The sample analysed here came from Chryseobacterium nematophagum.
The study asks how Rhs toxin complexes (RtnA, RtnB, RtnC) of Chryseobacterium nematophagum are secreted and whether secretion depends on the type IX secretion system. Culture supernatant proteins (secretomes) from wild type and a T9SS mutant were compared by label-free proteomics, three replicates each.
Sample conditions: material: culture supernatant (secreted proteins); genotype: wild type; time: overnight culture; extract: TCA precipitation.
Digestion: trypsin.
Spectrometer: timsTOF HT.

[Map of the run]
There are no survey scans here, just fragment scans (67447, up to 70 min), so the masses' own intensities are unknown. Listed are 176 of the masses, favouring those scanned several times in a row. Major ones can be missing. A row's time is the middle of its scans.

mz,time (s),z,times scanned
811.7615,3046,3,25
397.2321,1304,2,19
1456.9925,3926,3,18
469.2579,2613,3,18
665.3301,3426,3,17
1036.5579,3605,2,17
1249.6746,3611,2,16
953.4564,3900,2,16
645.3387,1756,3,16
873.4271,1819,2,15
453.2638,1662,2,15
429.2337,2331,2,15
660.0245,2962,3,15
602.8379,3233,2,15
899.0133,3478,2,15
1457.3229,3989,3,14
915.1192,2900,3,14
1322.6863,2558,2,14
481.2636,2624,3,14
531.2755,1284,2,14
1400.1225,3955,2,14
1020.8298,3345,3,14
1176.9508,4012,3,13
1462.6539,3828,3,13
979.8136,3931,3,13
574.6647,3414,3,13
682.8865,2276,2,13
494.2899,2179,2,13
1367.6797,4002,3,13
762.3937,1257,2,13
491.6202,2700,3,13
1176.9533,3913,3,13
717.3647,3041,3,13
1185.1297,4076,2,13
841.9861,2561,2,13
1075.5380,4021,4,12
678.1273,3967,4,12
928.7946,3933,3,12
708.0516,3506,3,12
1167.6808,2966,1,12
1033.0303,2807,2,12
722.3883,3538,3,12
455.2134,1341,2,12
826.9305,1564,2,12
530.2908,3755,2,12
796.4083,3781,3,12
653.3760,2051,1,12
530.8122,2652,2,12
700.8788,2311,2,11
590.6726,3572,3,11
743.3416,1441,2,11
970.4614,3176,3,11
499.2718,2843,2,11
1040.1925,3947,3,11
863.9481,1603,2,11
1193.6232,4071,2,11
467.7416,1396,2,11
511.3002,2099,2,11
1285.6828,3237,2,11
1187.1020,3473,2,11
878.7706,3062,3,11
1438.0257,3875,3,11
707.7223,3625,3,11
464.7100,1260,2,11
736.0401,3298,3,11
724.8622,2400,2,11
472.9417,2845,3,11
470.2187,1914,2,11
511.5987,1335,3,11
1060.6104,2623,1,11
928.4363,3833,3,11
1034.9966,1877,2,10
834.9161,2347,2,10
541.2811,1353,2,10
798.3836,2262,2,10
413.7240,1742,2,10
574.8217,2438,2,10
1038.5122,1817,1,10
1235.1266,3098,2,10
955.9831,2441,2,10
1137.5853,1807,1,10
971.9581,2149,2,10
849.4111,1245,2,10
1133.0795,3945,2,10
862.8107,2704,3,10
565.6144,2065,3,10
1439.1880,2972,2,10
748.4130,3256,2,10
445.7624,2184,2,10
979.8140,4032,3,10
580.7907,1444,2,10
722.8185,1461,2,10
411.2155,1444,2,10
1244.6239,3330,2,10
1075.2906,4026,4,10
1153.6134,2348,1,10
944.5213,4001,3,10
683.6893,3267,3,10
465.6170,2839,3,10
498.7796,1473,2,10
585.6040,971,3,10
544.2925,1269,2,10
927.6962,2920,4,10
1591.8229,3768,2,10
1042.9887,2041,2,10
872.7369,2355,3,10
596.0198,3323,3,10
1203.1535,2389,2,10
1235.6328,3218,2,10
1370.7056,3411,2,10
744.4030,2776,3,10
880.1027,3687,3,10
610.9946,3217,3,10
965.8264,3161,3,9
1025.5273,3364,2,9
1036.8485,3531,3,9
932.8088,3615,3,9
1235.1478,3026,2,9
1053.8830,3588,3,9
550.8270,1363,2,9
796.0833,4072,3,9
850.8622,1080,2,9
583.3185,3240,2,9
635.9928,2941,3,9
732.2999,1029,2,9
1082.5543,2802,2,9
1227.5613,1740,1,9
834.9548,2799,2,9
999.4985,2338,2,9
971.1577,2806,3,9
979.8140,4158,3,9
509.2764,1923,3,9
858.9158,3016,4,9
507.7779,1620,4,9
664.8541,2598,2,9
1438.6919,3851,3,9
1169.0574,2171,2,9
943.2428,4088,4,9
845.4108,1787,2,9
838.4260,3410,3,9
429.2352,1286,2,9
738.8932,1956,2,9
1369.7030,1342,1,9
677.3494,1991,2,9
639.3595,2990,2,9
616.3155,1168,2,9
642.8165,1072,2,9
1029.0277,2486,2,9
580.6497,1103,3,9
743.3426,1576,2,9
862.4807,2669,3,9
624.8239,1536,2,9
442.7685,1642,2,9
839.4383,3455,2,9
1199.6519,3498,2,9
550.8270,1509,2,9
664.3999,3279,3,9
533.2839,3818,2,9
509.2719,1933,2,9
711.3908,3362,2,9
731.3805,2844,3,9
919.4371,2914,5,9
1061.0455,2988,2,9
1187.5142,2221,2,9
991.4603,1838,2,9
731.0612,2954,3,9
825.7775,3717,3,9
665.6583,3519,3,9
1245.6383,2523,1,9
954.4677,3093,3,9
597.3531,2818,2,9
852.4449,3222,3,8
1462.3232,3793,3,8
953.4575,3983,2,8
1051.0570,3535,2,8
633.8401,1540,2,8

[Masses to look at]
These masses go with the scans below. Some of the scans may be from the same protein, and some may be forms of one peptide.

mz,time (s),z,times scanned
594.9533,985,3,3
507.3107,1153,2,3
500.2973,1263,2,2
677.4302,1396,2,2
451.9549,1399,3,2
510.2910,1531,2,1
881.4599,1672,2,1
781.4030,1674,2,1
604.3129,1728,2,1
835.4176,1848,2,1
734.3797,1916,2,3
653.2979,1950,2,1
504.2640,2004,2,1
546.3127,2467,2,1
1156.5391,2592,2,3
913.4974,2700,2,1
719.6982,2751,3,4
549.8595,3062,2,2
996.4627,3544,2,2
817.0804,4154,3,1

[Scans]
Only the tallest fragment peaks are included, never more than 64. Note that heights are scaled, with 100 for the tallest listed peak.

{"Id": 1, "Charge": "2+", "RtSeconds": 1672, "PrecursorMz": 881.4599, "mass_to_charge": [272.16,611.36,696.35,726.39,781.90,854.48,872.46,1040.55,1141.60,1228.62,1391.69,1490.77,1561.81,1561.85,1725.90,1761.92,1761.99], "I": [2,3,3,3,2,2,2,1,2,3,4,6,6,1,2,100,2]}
Candidate peptides:
  TVAVYSTADKDSLHVR, almost certain, 99%
Source protein: Biotin carboxylase (accC, A0A3M7L812)
Peak labels: 272.16 (b3); 611.36 (y5); 696.35 (y12^2); 726.39 (y6); 854.48 (y7); 872.46 (prec-H2O^2); 1040.55 (y9); 1141.60 (y10); 1228.62 (y11); 1391.69 (y12); 1490.77 (y13); 1561.81 (y14); 1761.92 (prec)

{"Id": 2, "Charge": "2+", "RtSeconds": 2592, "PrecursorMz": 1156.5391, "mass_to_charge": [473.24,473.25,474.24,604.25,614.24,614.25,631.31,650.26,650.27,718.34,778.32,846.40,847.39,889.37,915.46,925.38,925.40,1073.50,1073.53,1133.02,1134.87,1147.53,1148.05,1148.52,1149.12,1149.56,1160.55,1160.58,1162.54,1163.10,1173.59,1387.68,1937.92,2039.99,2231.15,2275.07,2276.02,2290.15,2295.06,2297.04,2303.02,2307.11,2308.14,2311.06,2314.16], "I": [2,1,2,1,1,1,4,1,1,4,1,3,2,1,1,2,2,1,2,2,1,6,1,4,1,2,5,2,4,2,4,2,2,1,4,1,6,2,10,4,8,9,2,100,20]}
Candidate peptides:
  DGTTSSTQFNISNLQSGTYYK, highly likely, 90%
Source protein: T9SS C-terminal target domain-containing protein (D1632_11815, A0A3M7L6F8)
Peak labels: 473.24 (y3); 631.31 (y5); 650.26 (b7); 718.34 (y6); 778.32 (b8); 846.40 (y7); 925.38 (b9); 1073.53 (y9); 1147.53 (prec-H2O^2); 1160.55 (y10); 1387.68 (y12); 1937.92 (y17)

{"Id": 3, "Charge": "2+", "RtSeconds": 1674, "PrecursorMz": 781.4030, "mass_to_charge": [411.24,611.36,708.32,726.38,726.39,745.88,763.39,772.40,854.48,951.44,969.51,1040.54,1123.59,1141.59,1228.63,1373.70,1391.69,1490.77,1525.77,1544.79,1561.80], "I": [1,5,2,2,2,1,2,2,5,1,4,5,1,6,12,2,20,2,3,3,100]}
Against scan 1, this peptide measures about 200.11 Da lighter. Recurring here: that scan's y5, y6, y7, y9, y10, y11, y12 and y13.
Candidate peptides:
  AVYSTADKDSLHVR, almost certain, 99%
Source protein: Biotin carboxylase (accC, A0A3M7L812)
Peak labels: 411.24 (y3); 611.36 (y5); 708.32 (b7); 726.39 (y6); 745.88 (y13^2); 772.40 (prec-H2O^2); 854.48 (y7); 951.44 (b9); 969.51 (y8); 1040.54 (y9); 1123.59 (y10-H2O); 1141.59 (y10); 1228.63 (y11); 1373.70 (y12-H2O); 1391.69 (y12); 1490.77 (y13); 1561.80 (prec)

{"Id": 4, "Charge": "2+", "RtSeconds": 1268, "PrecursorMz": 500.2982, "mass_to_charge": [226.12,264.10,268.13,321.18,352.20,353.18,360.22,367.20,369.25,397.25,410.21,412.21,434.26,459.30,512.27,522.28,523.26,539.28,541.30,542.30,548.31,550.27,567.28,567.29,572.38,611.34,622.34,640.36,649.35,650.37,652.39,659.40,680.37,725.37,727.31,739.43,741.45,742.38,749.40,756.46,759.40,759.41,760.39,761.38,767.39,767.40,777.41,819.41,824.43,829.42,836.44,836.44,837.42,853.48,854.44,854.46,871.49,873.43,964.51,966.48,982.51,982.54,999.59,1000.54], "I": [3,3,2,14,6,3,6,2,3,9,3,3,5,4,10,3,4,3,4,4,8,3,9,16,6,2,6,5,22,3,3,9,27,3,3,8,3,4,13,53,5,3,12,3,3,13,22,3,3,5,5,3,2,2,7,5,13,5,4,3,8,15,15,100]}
Candidate peptides:
  KDPSLVVNK, almost certain, 99%
Source protein: Putative auto-transporter adhesin head GIN domain-containing protein (D1632_05585, A0A3M7LCZ9)
Peak labels: 226.12 (b2-H2O); 360.22 (y3); 410.21 (b4-H2O); 459.30 (y4); 541.30 (b5); 572.38 (y5); 622.34 (b6-H2O); 640.36 (b6); 659.40 (y6); 739.43 (b7); 756.46 (y7); 836.44 (b8-NH3); 853.48 (b8); 854.46 (y8-NH3); 871.49 (y8); 999.59 (prec)

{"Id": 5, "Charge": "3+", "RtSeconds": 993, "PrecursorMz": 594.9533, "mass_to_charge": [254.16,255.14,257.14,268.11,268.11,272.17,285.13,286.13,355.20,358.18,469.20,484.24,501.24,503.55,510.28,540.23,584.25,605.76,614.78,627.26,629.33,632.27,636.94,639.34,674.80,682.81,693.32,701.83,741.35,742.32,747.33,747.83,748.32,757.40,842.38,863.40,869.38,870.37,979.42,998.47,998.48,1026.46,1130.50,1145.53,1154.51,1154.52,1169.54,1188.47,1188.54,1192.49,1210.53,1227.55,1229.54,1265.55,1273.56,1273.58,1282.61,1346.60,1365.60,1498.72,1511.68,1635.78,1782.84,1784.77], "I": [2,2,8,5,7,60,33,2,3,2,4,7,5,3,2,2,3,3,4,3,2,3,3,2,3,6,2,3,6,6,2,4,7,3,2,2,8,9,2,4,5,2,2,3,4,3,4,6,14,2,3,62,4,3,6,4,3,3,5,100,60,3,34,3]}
Candidate peptides:
  FHPKEEEEQKNDPR, almost certain, 99%
Source protein: DUF177 domain-containing protein (D1631_17795, A0A3M7TKG2)
Peak labels: 254.16 (y2-H2O); 255.14 (y2-NH3); 257.14 (a2); 272.17 (y2); 285.13 (b2); 355.20 (internal PKE); 358.18 (internal KND); 484.24 (internal PKEE); 501.24 (y4); 510.28 (b4); 629.33 (y5); 639.34 (b5); 741.35 (y12-NH3^2); 742.32 (internal PKEEEE); 747.33 (b12-H2O^2); 747.83 (b12-NH3^2); 757.40 (y6); 998.47 (y8-NH3); 1026.46 (b8); 1154.51 (b9); 1273.56 (y10); 1282.61 (b10); 1498.72 (y12); 1511.68 (b12); 1635.78 (y13); 1782.84 (prec)

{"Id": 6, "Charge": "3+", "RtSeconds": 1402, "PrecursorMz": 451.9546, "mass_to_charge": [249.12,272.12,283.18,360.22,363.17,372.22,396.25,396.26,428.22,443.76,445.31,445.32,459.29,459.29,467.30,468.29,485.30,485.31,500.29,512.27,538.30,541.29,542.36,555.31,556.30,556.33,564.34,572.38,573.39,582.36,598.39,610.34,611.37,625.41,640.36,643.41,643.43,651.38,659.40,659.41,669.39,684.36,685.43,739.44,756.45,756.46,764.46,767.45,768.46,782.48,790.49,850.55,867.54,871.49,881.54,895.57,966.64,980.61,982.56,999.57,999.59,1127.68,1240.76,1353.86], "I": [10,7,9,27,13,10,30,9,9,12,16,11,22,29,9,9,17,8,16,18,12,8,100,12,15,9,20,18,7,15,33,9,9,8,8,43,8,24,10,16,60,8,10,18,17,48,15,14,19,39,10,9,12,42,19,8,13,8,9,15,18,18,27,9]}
Against scan 4, this peptide measures about 354.26 Da heavier. The peaks in common include scan 4's y3, y4, y5, y6, y7 and y8. Shifted by that mass: scan 4's b5 to 895.57 (b8 here).
Candidate peptides:
  ILKKDPSLVVNK, almost certain, 99%
Source protein: Putative auto-transporter adhesin head GIN domain-containing protein (D1632_05585, A0A3M7LCZ9)
Peak labels: 360.22 (y3); 459.29 (y4); 500.29 (y9^2); 564.34 (y10^2); 572.38 (y5); 598.39 (b5); 659.41 (y6); 739.44 (y7-NH3); 756.46 (y7); 764.46 (b7-H2O); 782.48 (b7); 871.49 (y8); 895.57 (b8); 982.56 (y9-NH3); 999.59 (y9); 1127.68 (y10); 1240.76 (y11); 1353.86 (prec)

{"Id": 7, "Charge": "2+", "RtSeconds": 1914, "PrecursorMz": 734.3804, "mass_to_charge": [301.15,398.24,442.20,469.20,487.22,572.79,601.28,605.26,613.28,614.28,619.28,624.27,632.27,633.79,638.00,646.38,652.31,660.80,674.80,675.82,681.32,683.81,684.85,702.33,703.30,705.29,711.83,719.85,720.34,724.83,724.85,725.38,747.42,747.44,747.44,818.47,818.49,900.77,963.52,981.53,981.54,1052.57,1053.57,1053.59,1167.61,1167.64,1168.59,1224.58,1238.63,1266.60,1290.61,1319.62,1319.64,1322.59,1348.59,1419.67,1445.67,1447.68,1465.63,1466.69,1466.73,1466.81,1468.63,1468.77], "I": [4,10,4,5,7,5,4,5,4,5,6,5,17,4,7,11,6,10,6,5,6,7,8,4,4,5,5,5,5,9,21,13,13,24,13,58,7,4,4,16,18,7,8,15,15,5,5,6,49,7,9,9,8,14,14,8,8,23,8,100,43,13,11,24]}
Candidate peptides:
  TQADAYATTASVIR, almost certain, 99%
Source protein: Putative auto-transporter adhesin head GIN domain-containing protein (D1632_05585, A0A3M7LCZ9)
Peak labels: 301.15 (b3); 469.20 (b5-H2O); 487.22 (b5); 632.27 (b6-H2O); 646.38 (y6); 703.30 (b7-H2O); 725.38 (prec-H2O^2); 747.44 (y7); 818.47 (y8); 963.52 (y9-H2O); 981.54 (y9); 1052.57 (y10); 1053.57 (y10 M+1); 1167.61 (y11); 1238.63 (y12)

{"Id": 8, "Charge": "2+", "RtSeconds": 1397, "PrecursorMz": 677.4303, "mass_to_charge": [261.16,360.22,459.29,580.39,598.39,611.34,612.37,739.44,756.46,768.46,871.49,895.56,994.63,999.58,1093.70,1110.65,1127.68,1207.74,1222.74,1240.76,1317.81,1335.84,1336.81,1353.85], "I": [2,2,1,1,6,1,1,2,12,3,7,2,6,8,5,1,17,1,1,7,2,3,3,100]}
The same neutral mass as scan 6, at another charge and at about the same time. Shared peaks include scan 6's b8, y3, y4, y7, y8, y9, y10 and y11.
Candidate peptides:
  ILKKDPSLVVNK, almost certain, 99%
Source protein: Putative auto-transporter adhesin head GIN domain-containing protein (D1632_05585, A0A3M7LCZ9)
Peak labels: 261.16 (y2); 360.22 (y3); 459.29 (y4); 598.39 (b5); 612.37 (y11-NH3^2); 739.44 (y7-NH3); 756.46 (y7); 871.49 (y8); 895.56 (b8); 994.63 (b9); 999.58 (y9); 1093.70 (b10); 1110.65 (y10-NH3); 1127.68 (y10); 1207.74 (b11); 1240.76 (y11); 1353.85 (prec)

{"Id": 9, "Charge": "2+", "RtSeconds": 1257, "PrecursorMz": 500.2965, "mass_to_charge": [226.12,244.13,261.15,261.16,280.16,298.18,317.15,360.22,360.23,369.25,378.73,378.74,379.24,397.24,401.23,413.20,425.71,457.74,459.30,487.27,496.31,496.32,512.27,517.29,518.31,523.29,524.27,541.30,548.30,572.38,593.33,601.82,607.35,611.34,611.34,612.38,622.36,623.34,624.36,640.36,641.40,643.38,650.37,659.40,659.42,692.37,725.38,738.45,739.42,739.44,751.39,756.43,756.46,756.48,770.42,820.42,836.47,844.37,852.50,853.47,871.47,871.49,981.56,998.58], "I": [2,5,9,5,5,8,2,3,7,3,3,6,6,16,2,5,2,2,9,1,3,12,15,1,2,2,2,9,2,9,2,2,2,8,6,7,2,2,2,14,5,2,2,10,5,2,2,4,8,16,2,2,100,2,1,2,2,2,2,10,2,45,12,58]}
The same precursor as scan 4 and at about the same time. Shared peaks include that scan's b7, b8, y3, y4, y5, y6, y7 and y8.
Candidate peptides:
  KDPSLVVNK, almost certain, 99%
Source protein: Putative auto-transporter adhesin head GIN domain-containing protein (D1632_05585, A0A3M7LCZ9)
Peak labels: 226.12 (b2-H2O); 244.13 (b2); 261.16 (y2); 280.16 (internal PSL-H2O); 298.18 (internal PSL); 360.23 (y3); 378.74 (y7^2); 397.24 (internal PSLV); 413.20 (internal DPSL); 459.30 (y4); 496.32 (internal PSLVV); 523.29 (b5-H2O); 524.27 (b5-NH3); 541.30 (b5); 572.38 (y5); 612.38 (a6); 622.36 (b6-H2O); 623.34 (b6-NH3); 640.36 (b6); 641.40 (y6-H2O); 659.40 (y6); 738.45 (y7-H2O); 739.44 (b7); 756.46 (y7); 853.47 (b8); 871.49 (y8)

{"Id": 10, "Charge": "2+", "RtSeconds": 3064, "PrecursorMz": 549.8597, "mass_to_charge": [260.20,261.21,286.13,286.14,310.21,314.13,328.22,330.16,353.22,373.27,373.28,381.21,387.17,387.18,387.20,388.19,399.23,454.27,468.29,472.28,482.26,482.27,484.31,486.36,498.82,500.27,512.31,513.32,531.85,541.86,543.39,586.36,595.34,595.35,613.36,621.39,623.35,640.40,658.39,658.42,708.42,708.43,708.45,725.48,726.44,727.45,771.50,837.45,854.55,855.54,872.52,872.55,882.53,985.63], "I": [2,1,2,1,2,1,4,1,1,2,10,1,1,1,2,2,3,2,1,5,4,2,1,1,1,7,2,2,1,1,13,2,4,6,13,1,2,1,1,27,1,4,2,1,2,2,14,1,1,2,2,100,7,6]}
Candidate peptides:
  LITLDGIIIK, almost certain, 99%
Source protein: T9SS C-terminal target domain-containing protein (D1632_11815, A0A3M7L6F8)
Peak labels: 260.20 (y2); 286.14 (internal LDG); 310.21 (b3-H2O); 328.22 (b3); 330.16 (internal TLD); 373.28 (y3); 484.31 (y9-H2O^2); 486.36 (y4); 543.39 (y5); 595.35 (b6-H2O); 613.36 (b6); 640.40 (y6-H2O); 658.42 (y6); 708.43 (b7-H2O); 726.44 (b7); 771.50 (y7); 854.55 (y8-H2O); 872.55 (y8); 985.63 (y9)

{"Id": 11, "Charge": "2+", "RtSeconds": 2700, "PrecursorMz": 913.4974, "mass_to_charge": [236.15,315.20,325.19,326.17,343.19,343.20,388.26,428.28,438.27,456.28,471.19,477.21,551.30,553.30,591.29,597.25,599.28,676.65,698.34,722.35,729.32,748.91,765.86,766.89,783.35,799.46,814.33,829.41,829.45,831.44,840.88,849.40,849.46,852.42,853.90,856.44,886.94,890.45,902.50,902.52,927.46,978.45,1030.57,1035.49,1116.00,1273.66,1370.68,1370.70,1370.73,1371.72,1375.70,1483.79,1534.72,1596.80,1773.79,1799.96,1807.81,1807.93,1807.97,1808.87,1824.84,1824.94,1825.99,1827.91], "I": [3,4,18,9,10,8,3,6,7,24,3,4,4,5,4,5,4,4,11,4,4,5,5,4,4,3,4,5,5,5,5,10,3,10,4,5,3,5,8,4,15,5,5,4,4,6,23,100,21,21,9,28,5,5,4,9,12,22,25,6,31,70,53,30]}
Candidate peptides:
  QTIIPNEQWQTVQLK, almost certain, 99%
Source protein: M1 family peptidase (D1632_12175, A0A3M7L8N3)
Peak labels: 315.20 (a3); 325.19 (b3-H2O); 326.17 (b3-NH3); 343.20 (b3); 388.26 (y3); 438.27 (b4-H2O); 456.28 (b4); 783.35 (internal PNEQWQ); 849.46 (y14^2); 902.50 (y7); 1030.57 (y8); 1273.66 (y10); 1370.70 (y11); 1483.79 (y12); 1825.99 (prec)

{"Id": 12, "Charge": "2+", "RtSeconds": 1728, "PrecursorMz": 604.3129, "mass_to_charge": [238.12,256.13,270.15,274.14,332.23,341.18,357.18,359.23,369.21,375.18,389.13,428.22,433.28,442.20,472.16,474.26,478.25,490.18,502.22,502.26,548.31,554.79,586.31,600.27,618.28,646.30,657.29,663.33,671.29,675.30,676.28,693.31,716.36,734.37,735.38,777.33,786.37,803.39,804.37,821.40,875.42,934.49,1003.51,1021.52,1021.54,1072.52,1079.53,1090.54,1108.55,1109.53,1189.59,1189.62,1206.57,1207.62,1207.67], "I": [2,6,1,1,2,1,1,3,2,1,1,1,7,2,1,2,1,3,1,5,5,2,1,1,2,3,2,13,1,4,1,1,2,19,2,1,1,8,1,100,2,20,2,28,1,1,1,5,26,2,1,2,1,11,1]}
Candidate peptides:
  VSSIRSVGSC[Carbamidomethyl]R, more likely than not, 70%
  VSSISRVGSC[Carbamidomethyl]R, less likely, 15%
Peak labels, taking the likeliest candidate: 256.13 (b3-H2O); 369.21 (b4-H2O); 502.26 (y9-H2O^2); 803.39 (y7-H2O); 804.37 (y7-NH3); 821.40 (y7); 934.49 (y8); 1003.51 (y9-H2O); 1021.52 (y9); 1090.54 (y10-H2O); 1108.55 (y10); 1207.62 (prec)

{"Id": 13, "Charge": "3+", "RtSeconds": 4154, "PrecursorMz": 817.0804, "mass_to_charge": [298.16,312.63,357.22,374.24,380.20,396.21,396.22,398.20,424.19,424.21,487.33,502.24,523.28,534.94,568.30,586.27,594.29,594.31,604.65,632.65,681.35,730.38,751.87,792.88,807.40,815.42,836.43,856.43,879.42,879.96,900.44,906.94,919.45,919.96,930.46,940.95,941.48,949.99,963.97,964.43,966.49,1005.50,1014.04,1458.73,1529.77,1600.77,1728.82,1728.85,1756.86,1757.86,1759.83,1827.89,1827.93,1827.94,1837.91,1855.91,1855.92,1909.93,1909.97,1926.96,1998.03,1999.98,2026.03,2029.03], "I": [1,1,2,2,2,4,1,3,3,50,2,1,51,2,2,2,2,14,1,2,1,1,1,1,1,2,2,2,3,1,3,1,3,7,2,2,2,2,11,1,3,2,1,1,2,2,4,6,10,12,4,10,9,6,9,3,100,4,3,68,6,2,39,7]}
Candidate peptides: not identified

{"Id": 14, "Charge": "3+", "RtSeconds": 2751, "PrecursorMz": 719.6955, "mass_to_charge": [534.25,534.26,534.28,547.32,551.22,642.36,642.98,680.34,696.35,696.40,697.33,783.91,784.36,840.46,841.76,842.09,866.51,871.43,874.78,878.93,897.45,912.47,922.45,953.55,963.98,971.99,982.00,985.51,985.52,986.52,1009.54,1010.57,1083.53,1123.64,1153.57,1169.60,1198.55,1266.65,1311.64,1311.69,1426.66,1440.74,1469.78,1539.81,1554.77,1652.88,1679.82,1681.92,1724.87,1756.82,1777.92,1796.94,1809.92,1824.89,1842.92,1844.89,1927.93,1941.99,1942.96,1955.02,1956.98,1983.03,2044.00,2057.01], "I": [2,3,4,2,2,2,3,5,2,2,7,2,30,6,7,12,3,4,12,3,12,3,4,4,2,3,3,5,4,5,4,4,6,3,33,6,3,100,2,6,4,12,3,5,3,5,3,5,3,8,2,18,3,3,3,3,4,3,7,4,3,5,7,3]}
Candidate peptides: unassigned

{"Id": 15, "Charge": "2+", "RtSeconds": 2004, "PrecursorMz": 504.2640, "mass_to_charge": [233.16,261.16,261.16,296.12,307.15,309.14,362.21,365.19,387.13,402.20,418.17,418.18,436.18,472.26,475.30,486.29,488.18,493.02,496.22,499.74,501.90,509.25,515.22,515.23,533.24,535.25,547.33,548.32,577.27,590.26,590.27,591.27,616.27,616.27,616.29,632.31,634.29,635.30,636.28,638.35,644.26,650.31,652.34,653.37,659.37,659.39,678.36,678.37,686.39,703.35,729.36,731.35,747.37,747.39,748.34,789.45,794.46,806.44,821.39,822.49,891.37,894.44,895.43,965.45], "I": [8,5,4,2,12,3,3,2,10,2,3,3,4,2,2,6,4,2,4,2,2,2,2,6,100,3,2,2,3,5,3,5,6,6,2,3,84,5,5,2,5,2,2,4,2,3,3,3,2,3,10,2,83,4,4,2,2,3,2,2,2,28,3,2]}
Candidate peptides:
  LFITPEC[Carbamidomethyl]K, almost certain, 99%
Source protein: T9SS C-terminal target domain-containing protein (D1632_11815, A0A3M7L6F8)
Peak labels: 233.16 (a2); 261.16 (b2); 307.15 (y2); 362.21 (internal FIT); 387.13 (internal PEC[Carbamidomethyl]); 418.17 (y3-H2O); 436.18 (y3); 475.30 (b4); 488.18 (internal TPEC[Carbamidomethyl]); 515.23 (y4-H2O); 533.24 (y4); 616.27 (y5-H2O); 634.29 (y5); 729.36 (y6-H2O); 747.37 (y6); 894.44 (y7)

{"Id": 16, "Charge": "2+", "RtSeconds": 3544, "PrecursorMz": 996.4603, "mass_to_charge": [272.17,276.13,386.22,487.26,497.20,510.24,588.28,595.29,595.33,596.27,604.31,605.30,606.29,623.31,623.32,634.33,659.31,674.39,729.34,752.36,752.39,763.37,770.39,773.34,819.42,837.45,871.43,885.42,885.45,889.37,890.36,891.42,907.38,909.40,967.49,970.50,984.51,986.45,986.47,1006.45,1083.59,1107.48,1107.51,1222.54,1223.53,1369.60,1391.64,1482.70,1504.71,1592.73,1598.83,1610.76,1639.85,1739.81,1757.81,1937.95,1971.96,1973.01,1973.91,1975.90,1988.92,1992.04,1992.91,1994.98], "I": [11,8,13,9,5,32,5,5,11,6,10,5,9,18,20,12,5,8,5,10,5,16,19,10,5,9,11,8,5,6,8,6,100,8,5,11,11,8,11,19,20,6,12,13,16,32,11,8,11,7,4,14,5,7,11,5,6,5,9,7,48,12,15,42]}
Candidate peptides:
  SFFQLFDTDQEFTNPR, almost certain, 99%
Source protein: DUF177 domain-containing protein (D1631_17795, A0A3M7TKG2)
Peak labels: 272.17 (y2); 386.22 (y3); 487.26 (y4); 510.24 (b4); 595.33 (a5); 605.30 (b5-H2O); 606.29 (b5-NH3); 623.32 (b5); 634.33 (y5); 752.39 (b6-H2O); 763.37 (y6); 770.39 (b6); 885.42 (b7); 891.42 (y7); 986.47 (b8); 1006.45 (y8); 1107.51 (y9); 1222.54 (y10); 1223.53 (y10 M+1); 1369.60 (y11); 1482.70 (y12); 1592.73 (y13-H2O); 1610.76 (y13); 1739.81 (y14-H2O); 1757.81 (y14)

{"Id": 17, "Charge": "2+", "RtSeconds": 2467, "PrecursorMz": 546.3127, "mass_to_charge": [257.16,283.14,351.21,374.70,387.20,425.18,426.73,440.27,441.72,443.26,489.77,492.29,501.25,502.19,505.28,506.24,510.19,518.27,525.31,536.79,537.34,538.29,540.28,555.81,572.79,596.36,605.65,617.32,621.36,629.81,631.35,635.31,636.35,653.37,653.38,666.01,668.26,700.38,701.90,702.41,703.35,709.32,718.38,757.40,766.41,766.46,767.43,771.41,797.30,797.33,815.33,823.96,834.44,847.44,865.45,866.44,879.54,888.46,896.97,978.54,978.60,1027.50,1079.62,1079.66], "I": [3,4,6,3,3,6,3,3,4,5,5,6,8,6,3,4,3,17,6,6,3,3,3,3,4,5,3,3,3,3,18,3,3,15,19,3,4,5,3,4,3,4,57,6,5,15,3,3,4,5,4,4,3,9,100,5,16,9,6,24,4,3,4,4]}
Candidate peptides:
  ILFSINSAAR, almost certain, 99%
Source protein: Putative auto-transporter adhesin head GIN domain-containing protein (D1632_05585, A0A3M7LCZ9)
Peak labels: 387.20 (y4-NH3); 489.77 (y9^2); 501.25 (y5-NH3); 518.27 (y5); 631.35 (y6); 700.38 (y7-H2O); 718.38 (y7); 847.44 (y8-H2O); 865.45 (y8); 978.54 (y9)

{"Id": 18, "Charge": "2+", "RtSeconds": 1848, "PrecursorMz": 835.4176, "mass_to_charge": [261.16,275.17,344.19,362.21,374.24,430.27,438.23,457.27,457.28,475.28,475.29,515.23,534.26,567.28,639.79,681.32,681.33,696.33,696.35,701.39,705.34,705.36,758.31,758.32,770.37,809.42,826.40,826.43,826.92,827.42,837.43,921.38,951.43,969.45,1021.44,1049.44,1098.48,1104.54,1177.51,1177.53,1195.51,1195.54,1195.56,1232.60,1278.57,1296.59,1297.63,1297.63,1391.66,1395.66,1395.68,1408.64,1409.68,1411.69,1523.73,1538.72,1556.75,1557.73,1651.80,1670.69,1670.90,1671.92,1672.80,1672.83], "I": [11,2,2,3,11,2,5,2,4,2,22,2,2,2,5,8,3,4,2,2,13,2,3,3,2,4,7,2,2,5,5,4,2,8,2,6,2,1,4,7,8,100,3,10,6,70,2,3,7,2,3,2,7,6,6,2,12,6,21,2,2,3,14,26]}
Compared with scan 15, the neutral mass is about 662.31 Da heavier. Shared peaks include that scan's b2 and b4. Shifted by that mass: scan 15's y2 to 969.45 (y7 here), y3 to 1098.48 (y8 here), y4 to 1195.54 (y9 here), y5 to 1296.59 (y10 here), y6 to 1409.68 (y11 here).
Candidate peptides:
  LFITPEC[Carbamidomethyl]KNEYQK, almost certain, 99%
Source protein: T9SS C-terminal target domain-containing protein (D1632_11815, A0A3M7L6F8)
Peak labels: 261.16 (b2); 275.17 (y2); 344.19 (internal FIT-H2O); 362.21 (internal FIT); 374.24 (b3); 438.23 (y3); 457.28 (b4-H2O); 475.29 (b4); 515.23 (internal PEC[Carbamidomethyl]K); 567.28 (y4); 639.79 (y10-H2O^2); 681.32 (y5); 696.33 (y11-H2O^2); 701.39 (b6); 705.34 (y11^2); 770.37 (y12-NH3^2); 809.42 (y6); 826.40 (prec-H2O^2); 951.43 (y7-H2O); 969.45 (y7); 1098.48 (y8); 1177.53 (y9-H2O); 1195.54 (y9); 1232.60 (b10); 1278.57 (y10-H2O); 1296.59 (y10); 1391.66 (y11-H2O); 1395.66 (b11); 1409.68 (y11); 1523.73 (b12); 1538.72 (y12-H2O); 1556.75 (y12)

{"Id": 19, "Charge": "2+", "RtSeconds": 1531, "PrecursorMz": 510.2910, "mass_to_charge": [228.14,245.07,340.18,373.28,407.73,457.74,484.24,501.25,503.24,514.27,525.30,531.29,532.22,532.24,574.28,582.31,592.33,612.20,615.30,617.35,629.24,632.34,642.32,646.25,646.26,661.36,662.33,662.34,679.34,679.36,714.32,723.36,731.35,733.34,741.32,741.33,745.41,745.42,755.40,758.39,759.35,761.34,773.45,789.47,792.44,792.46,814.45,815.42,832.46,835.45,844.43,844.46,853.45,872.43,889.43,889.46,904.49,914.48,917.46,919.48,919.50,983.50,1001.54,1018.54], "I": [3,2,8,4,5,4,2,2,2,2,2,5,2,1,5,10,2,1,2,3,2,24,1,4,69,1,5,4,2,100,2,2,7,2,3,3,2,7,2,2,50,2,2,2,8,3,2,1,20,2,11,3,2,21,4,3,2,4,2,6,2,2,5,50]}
Candidate peptides:
  LNIPGGHGVR, highly likely, 90%
Source protein: Biotin carboxylase (accC, A0A3M7L812)
Peak labels: 228.14 (b2); 340.18 (y7^2); 525.30 (y5); 582.31 (y6); 662.34 (y7-NH3); 679.36 (y7); 792.44 (y8); 889.46 (y9-NH3)
Likely also present: TSSITNEIR (2+), giving 531.29 (y4); 632.34 (y5); 745.42 (y6); 832.46 (y7)

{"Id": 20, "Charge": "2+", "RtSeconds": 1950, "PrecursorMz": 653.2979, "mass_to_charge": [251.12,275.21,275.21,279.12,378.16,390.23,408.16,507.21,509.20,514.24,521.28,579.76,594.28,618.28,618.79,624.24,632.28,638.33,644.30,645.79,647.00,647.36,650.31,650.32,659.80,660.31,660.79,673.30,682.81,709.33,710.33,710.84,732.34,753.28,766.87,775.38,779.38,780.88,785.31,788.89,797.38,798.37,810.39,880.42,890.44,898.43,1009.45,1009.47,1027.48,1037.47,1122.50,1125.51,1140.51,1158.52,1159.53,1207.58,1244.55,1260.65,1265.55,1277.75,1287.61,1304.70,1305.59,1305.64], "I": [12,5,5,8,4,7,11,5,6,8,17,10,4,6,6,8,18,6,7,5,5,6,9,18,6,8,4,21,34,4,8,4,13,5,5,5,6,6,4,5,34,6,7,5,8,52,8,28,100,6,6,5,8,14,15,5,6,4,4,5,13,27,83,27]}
Candidate peptides:
  FMETFEMDKK, almost certain, 99%
Source protein: Biotin carboxylase (accC, A0A3M7L812)
Peak labels: 251.12 (a2); 275.21 (y2); 279.12 (b2); 390.23 (y3); 408.16 (b3); 507.21 (internal ETFE); 509.20 (b4); 514.24 (y8^2); 521.28 (y4); 579.76 (y9^2); 644.30 (prec-H2O^2); 650.32 (y5); 779.38 (y6-H2O); 785.31 (b6); 797.38 (y6); 880.42 (y7-H2O); 898.43 (y7); 1009.47 (y8-H2O); 1027.48 (y8); 1140.51 (y9-H2O); 1158.52 (y9); 1305.59 (prec)

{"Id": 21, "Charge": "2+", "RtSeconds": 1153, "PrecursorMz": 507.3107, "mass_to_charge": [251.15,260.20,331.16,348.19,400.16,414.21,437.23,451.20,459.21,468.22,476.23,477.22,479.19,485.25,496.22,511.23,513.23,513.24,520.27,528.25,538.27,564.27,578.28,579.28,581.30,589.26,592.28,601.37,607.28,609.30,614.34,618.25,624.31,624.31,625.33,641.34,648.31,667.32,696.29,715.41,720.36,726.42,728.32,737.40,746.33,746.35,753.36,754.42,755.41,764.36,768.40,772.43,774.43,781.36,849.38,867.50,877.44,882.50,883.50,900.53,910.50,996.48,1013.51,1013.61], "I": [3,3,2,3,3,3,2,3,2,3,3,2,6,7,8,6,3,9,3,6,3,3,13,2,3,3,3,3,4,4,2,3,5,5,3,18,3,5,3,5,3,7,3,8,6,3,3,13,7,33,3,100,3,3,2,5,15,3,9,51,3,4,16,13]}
Candidate peptides:
  IKGNNNLIK, almost certain, 99%
Source protein: Putative auto-transporter adhesin head GIN domain-containing protein (D1632_05585, A0A3M7LCZ9)
Peak labels: 260.20 (y2); 400.16 (internal GNNN); 414.21 (internal KGNN); 601.37 (y5); 624.31 (b6-NH3); 641.34 (b6); 715.41 (y6); 726.42 (a7); 737.40 (b7-NH3); 754.42 (b7); 755.41 (y7-NH3); 772.43 (y7); 867.50 (b8); 883.50 (y8-NH3); 900.53 (y8); 1013.61 (prec)

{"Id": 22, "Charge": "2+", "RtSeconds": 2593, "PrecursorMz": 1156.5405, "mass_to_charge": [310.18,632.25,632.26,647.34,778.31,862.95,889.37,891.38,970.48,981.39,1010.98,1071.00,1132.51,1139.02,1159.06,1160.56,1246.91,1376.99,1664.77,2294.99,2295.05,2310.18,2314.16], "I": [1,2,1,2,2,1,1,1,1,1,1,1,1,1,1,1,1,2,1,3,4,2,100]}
Candidate peptides:
  DGTTSSTQFNISNLQSGTYYK, about even, 60%
Source protein: T9SS C-terminal target domain-containing protein (D1632_11815, A0A3M7L6F8), if the peptide is right
Peak labels: 310.18 (y2); 632.25 (b7-H2O); 778.31 (b8); 1010.98 (y18-H2O^2); 1160.56 (y10); 1664.77 (b16-NH3)

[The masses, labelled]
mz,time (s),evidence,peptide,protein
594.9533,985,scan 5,FHPKEEEEQKNDPR,DUF177 domain-containing protein (A0A3M7TKG2)
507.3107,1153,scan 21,IKGNNNLIK,Putative auto-transporter adhesin head GIN domain-containing protein (A0A3M7LCZ9)
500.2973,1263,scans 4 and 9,KDPSLVVNK,Putative auto-transporter adhesin head GIN domain-containing protein (A0A3M7LCZ9)
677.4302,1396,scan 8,ILKKDPSLVVNK,Putative auto-transporter adhesin head GIN domain-containing protein (A0A3M7LCZ9)
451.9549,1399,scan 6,ILKKDPSLVVNK,Putative auto-transporter adhesin head GIN domain-containing protein (A0A3M7LCZ9)
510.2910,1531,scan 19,LNIPGGHGVR,accC
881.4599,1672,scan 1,TVAVYSTADKDSLHVR,accC
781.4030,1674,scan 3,AVYSTADKDSLHVR,accC
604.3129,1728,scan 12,VSSIRSVGSC[Carbamidomethyl]R (uncertain),-
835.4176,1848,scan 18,LFITPEC[Carbamidomethyl]KNEYQK,T9SS C-terminal target domain-containing protein (A0A3M7L6F8)
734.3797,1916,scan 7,TQADAYATTASVIR,Putative auto-transporter adhesin head GIN domain-containing protein (A0A3M7LCZ9)
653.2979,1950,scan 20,FMETFEMDKK,accC
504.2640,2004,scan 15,LFITPEC[Carbamidomethyl]K,T9SS C-terminal target domain-containing protein (A0A3M7L6F8)
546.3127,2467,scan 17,ILFSINSAAR,Putative auto-transporter adhesin head GIN domain-containing protein (A0A3M7LCZ9)
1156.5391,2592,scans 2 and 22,DGTTSSTQFNISNLQSGTYYK,T9SS C-terminal target domain-containing protein (A0A3M7L6F8)
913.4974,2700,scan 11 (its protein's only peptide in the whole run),QTIIPNEQWQTVQLK,M1 family peptidase (A0A3M7L8N3) (rests on one peptide)
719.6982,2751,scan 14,unlabelled,-
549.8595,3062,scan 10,LITLDGIIIK,T9SS C-terminal target domain-containing protein (A0A3M7L6F8)
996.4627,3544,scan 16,SFFQLFDTDQEFTNPR,DUF177 domain-containing protein (A0A3M7TKG2)
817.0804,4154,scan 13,unlabelled,-

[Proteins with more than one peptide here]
- Scans 1, 3, 19 and 20: 4 peptides of Biotin carboxylase (accC, A0A3M7L812). These scans cover residues 28-43, 356-365 and 438-447 of its 451 residues.
- Scans 2, 10, 15 and 18: 4 peptides of T9SS C-terminal target domain-containing protein (D1632_11815, A0A3M7L6F8). These scans cover residues 477-520 of its 624 residues. Scan 22 may belong here too.
- Scans 4, 6, 7, 8, 9, 17 and 21: 5 peptides of Putative auto-transporter adhesin head GIN domain-containing protein (D1632_05585, A0A3M7LCZ9). These scans cover residues 162-180 and 258-283 of its 294 residues.
- Scans 5 and 16: 2 peptides of DUF177 domain-containing protein (D1631_17795, A0A3M7TKG2). These scans cover residues 28-43 and 147-160 of its 171 residues.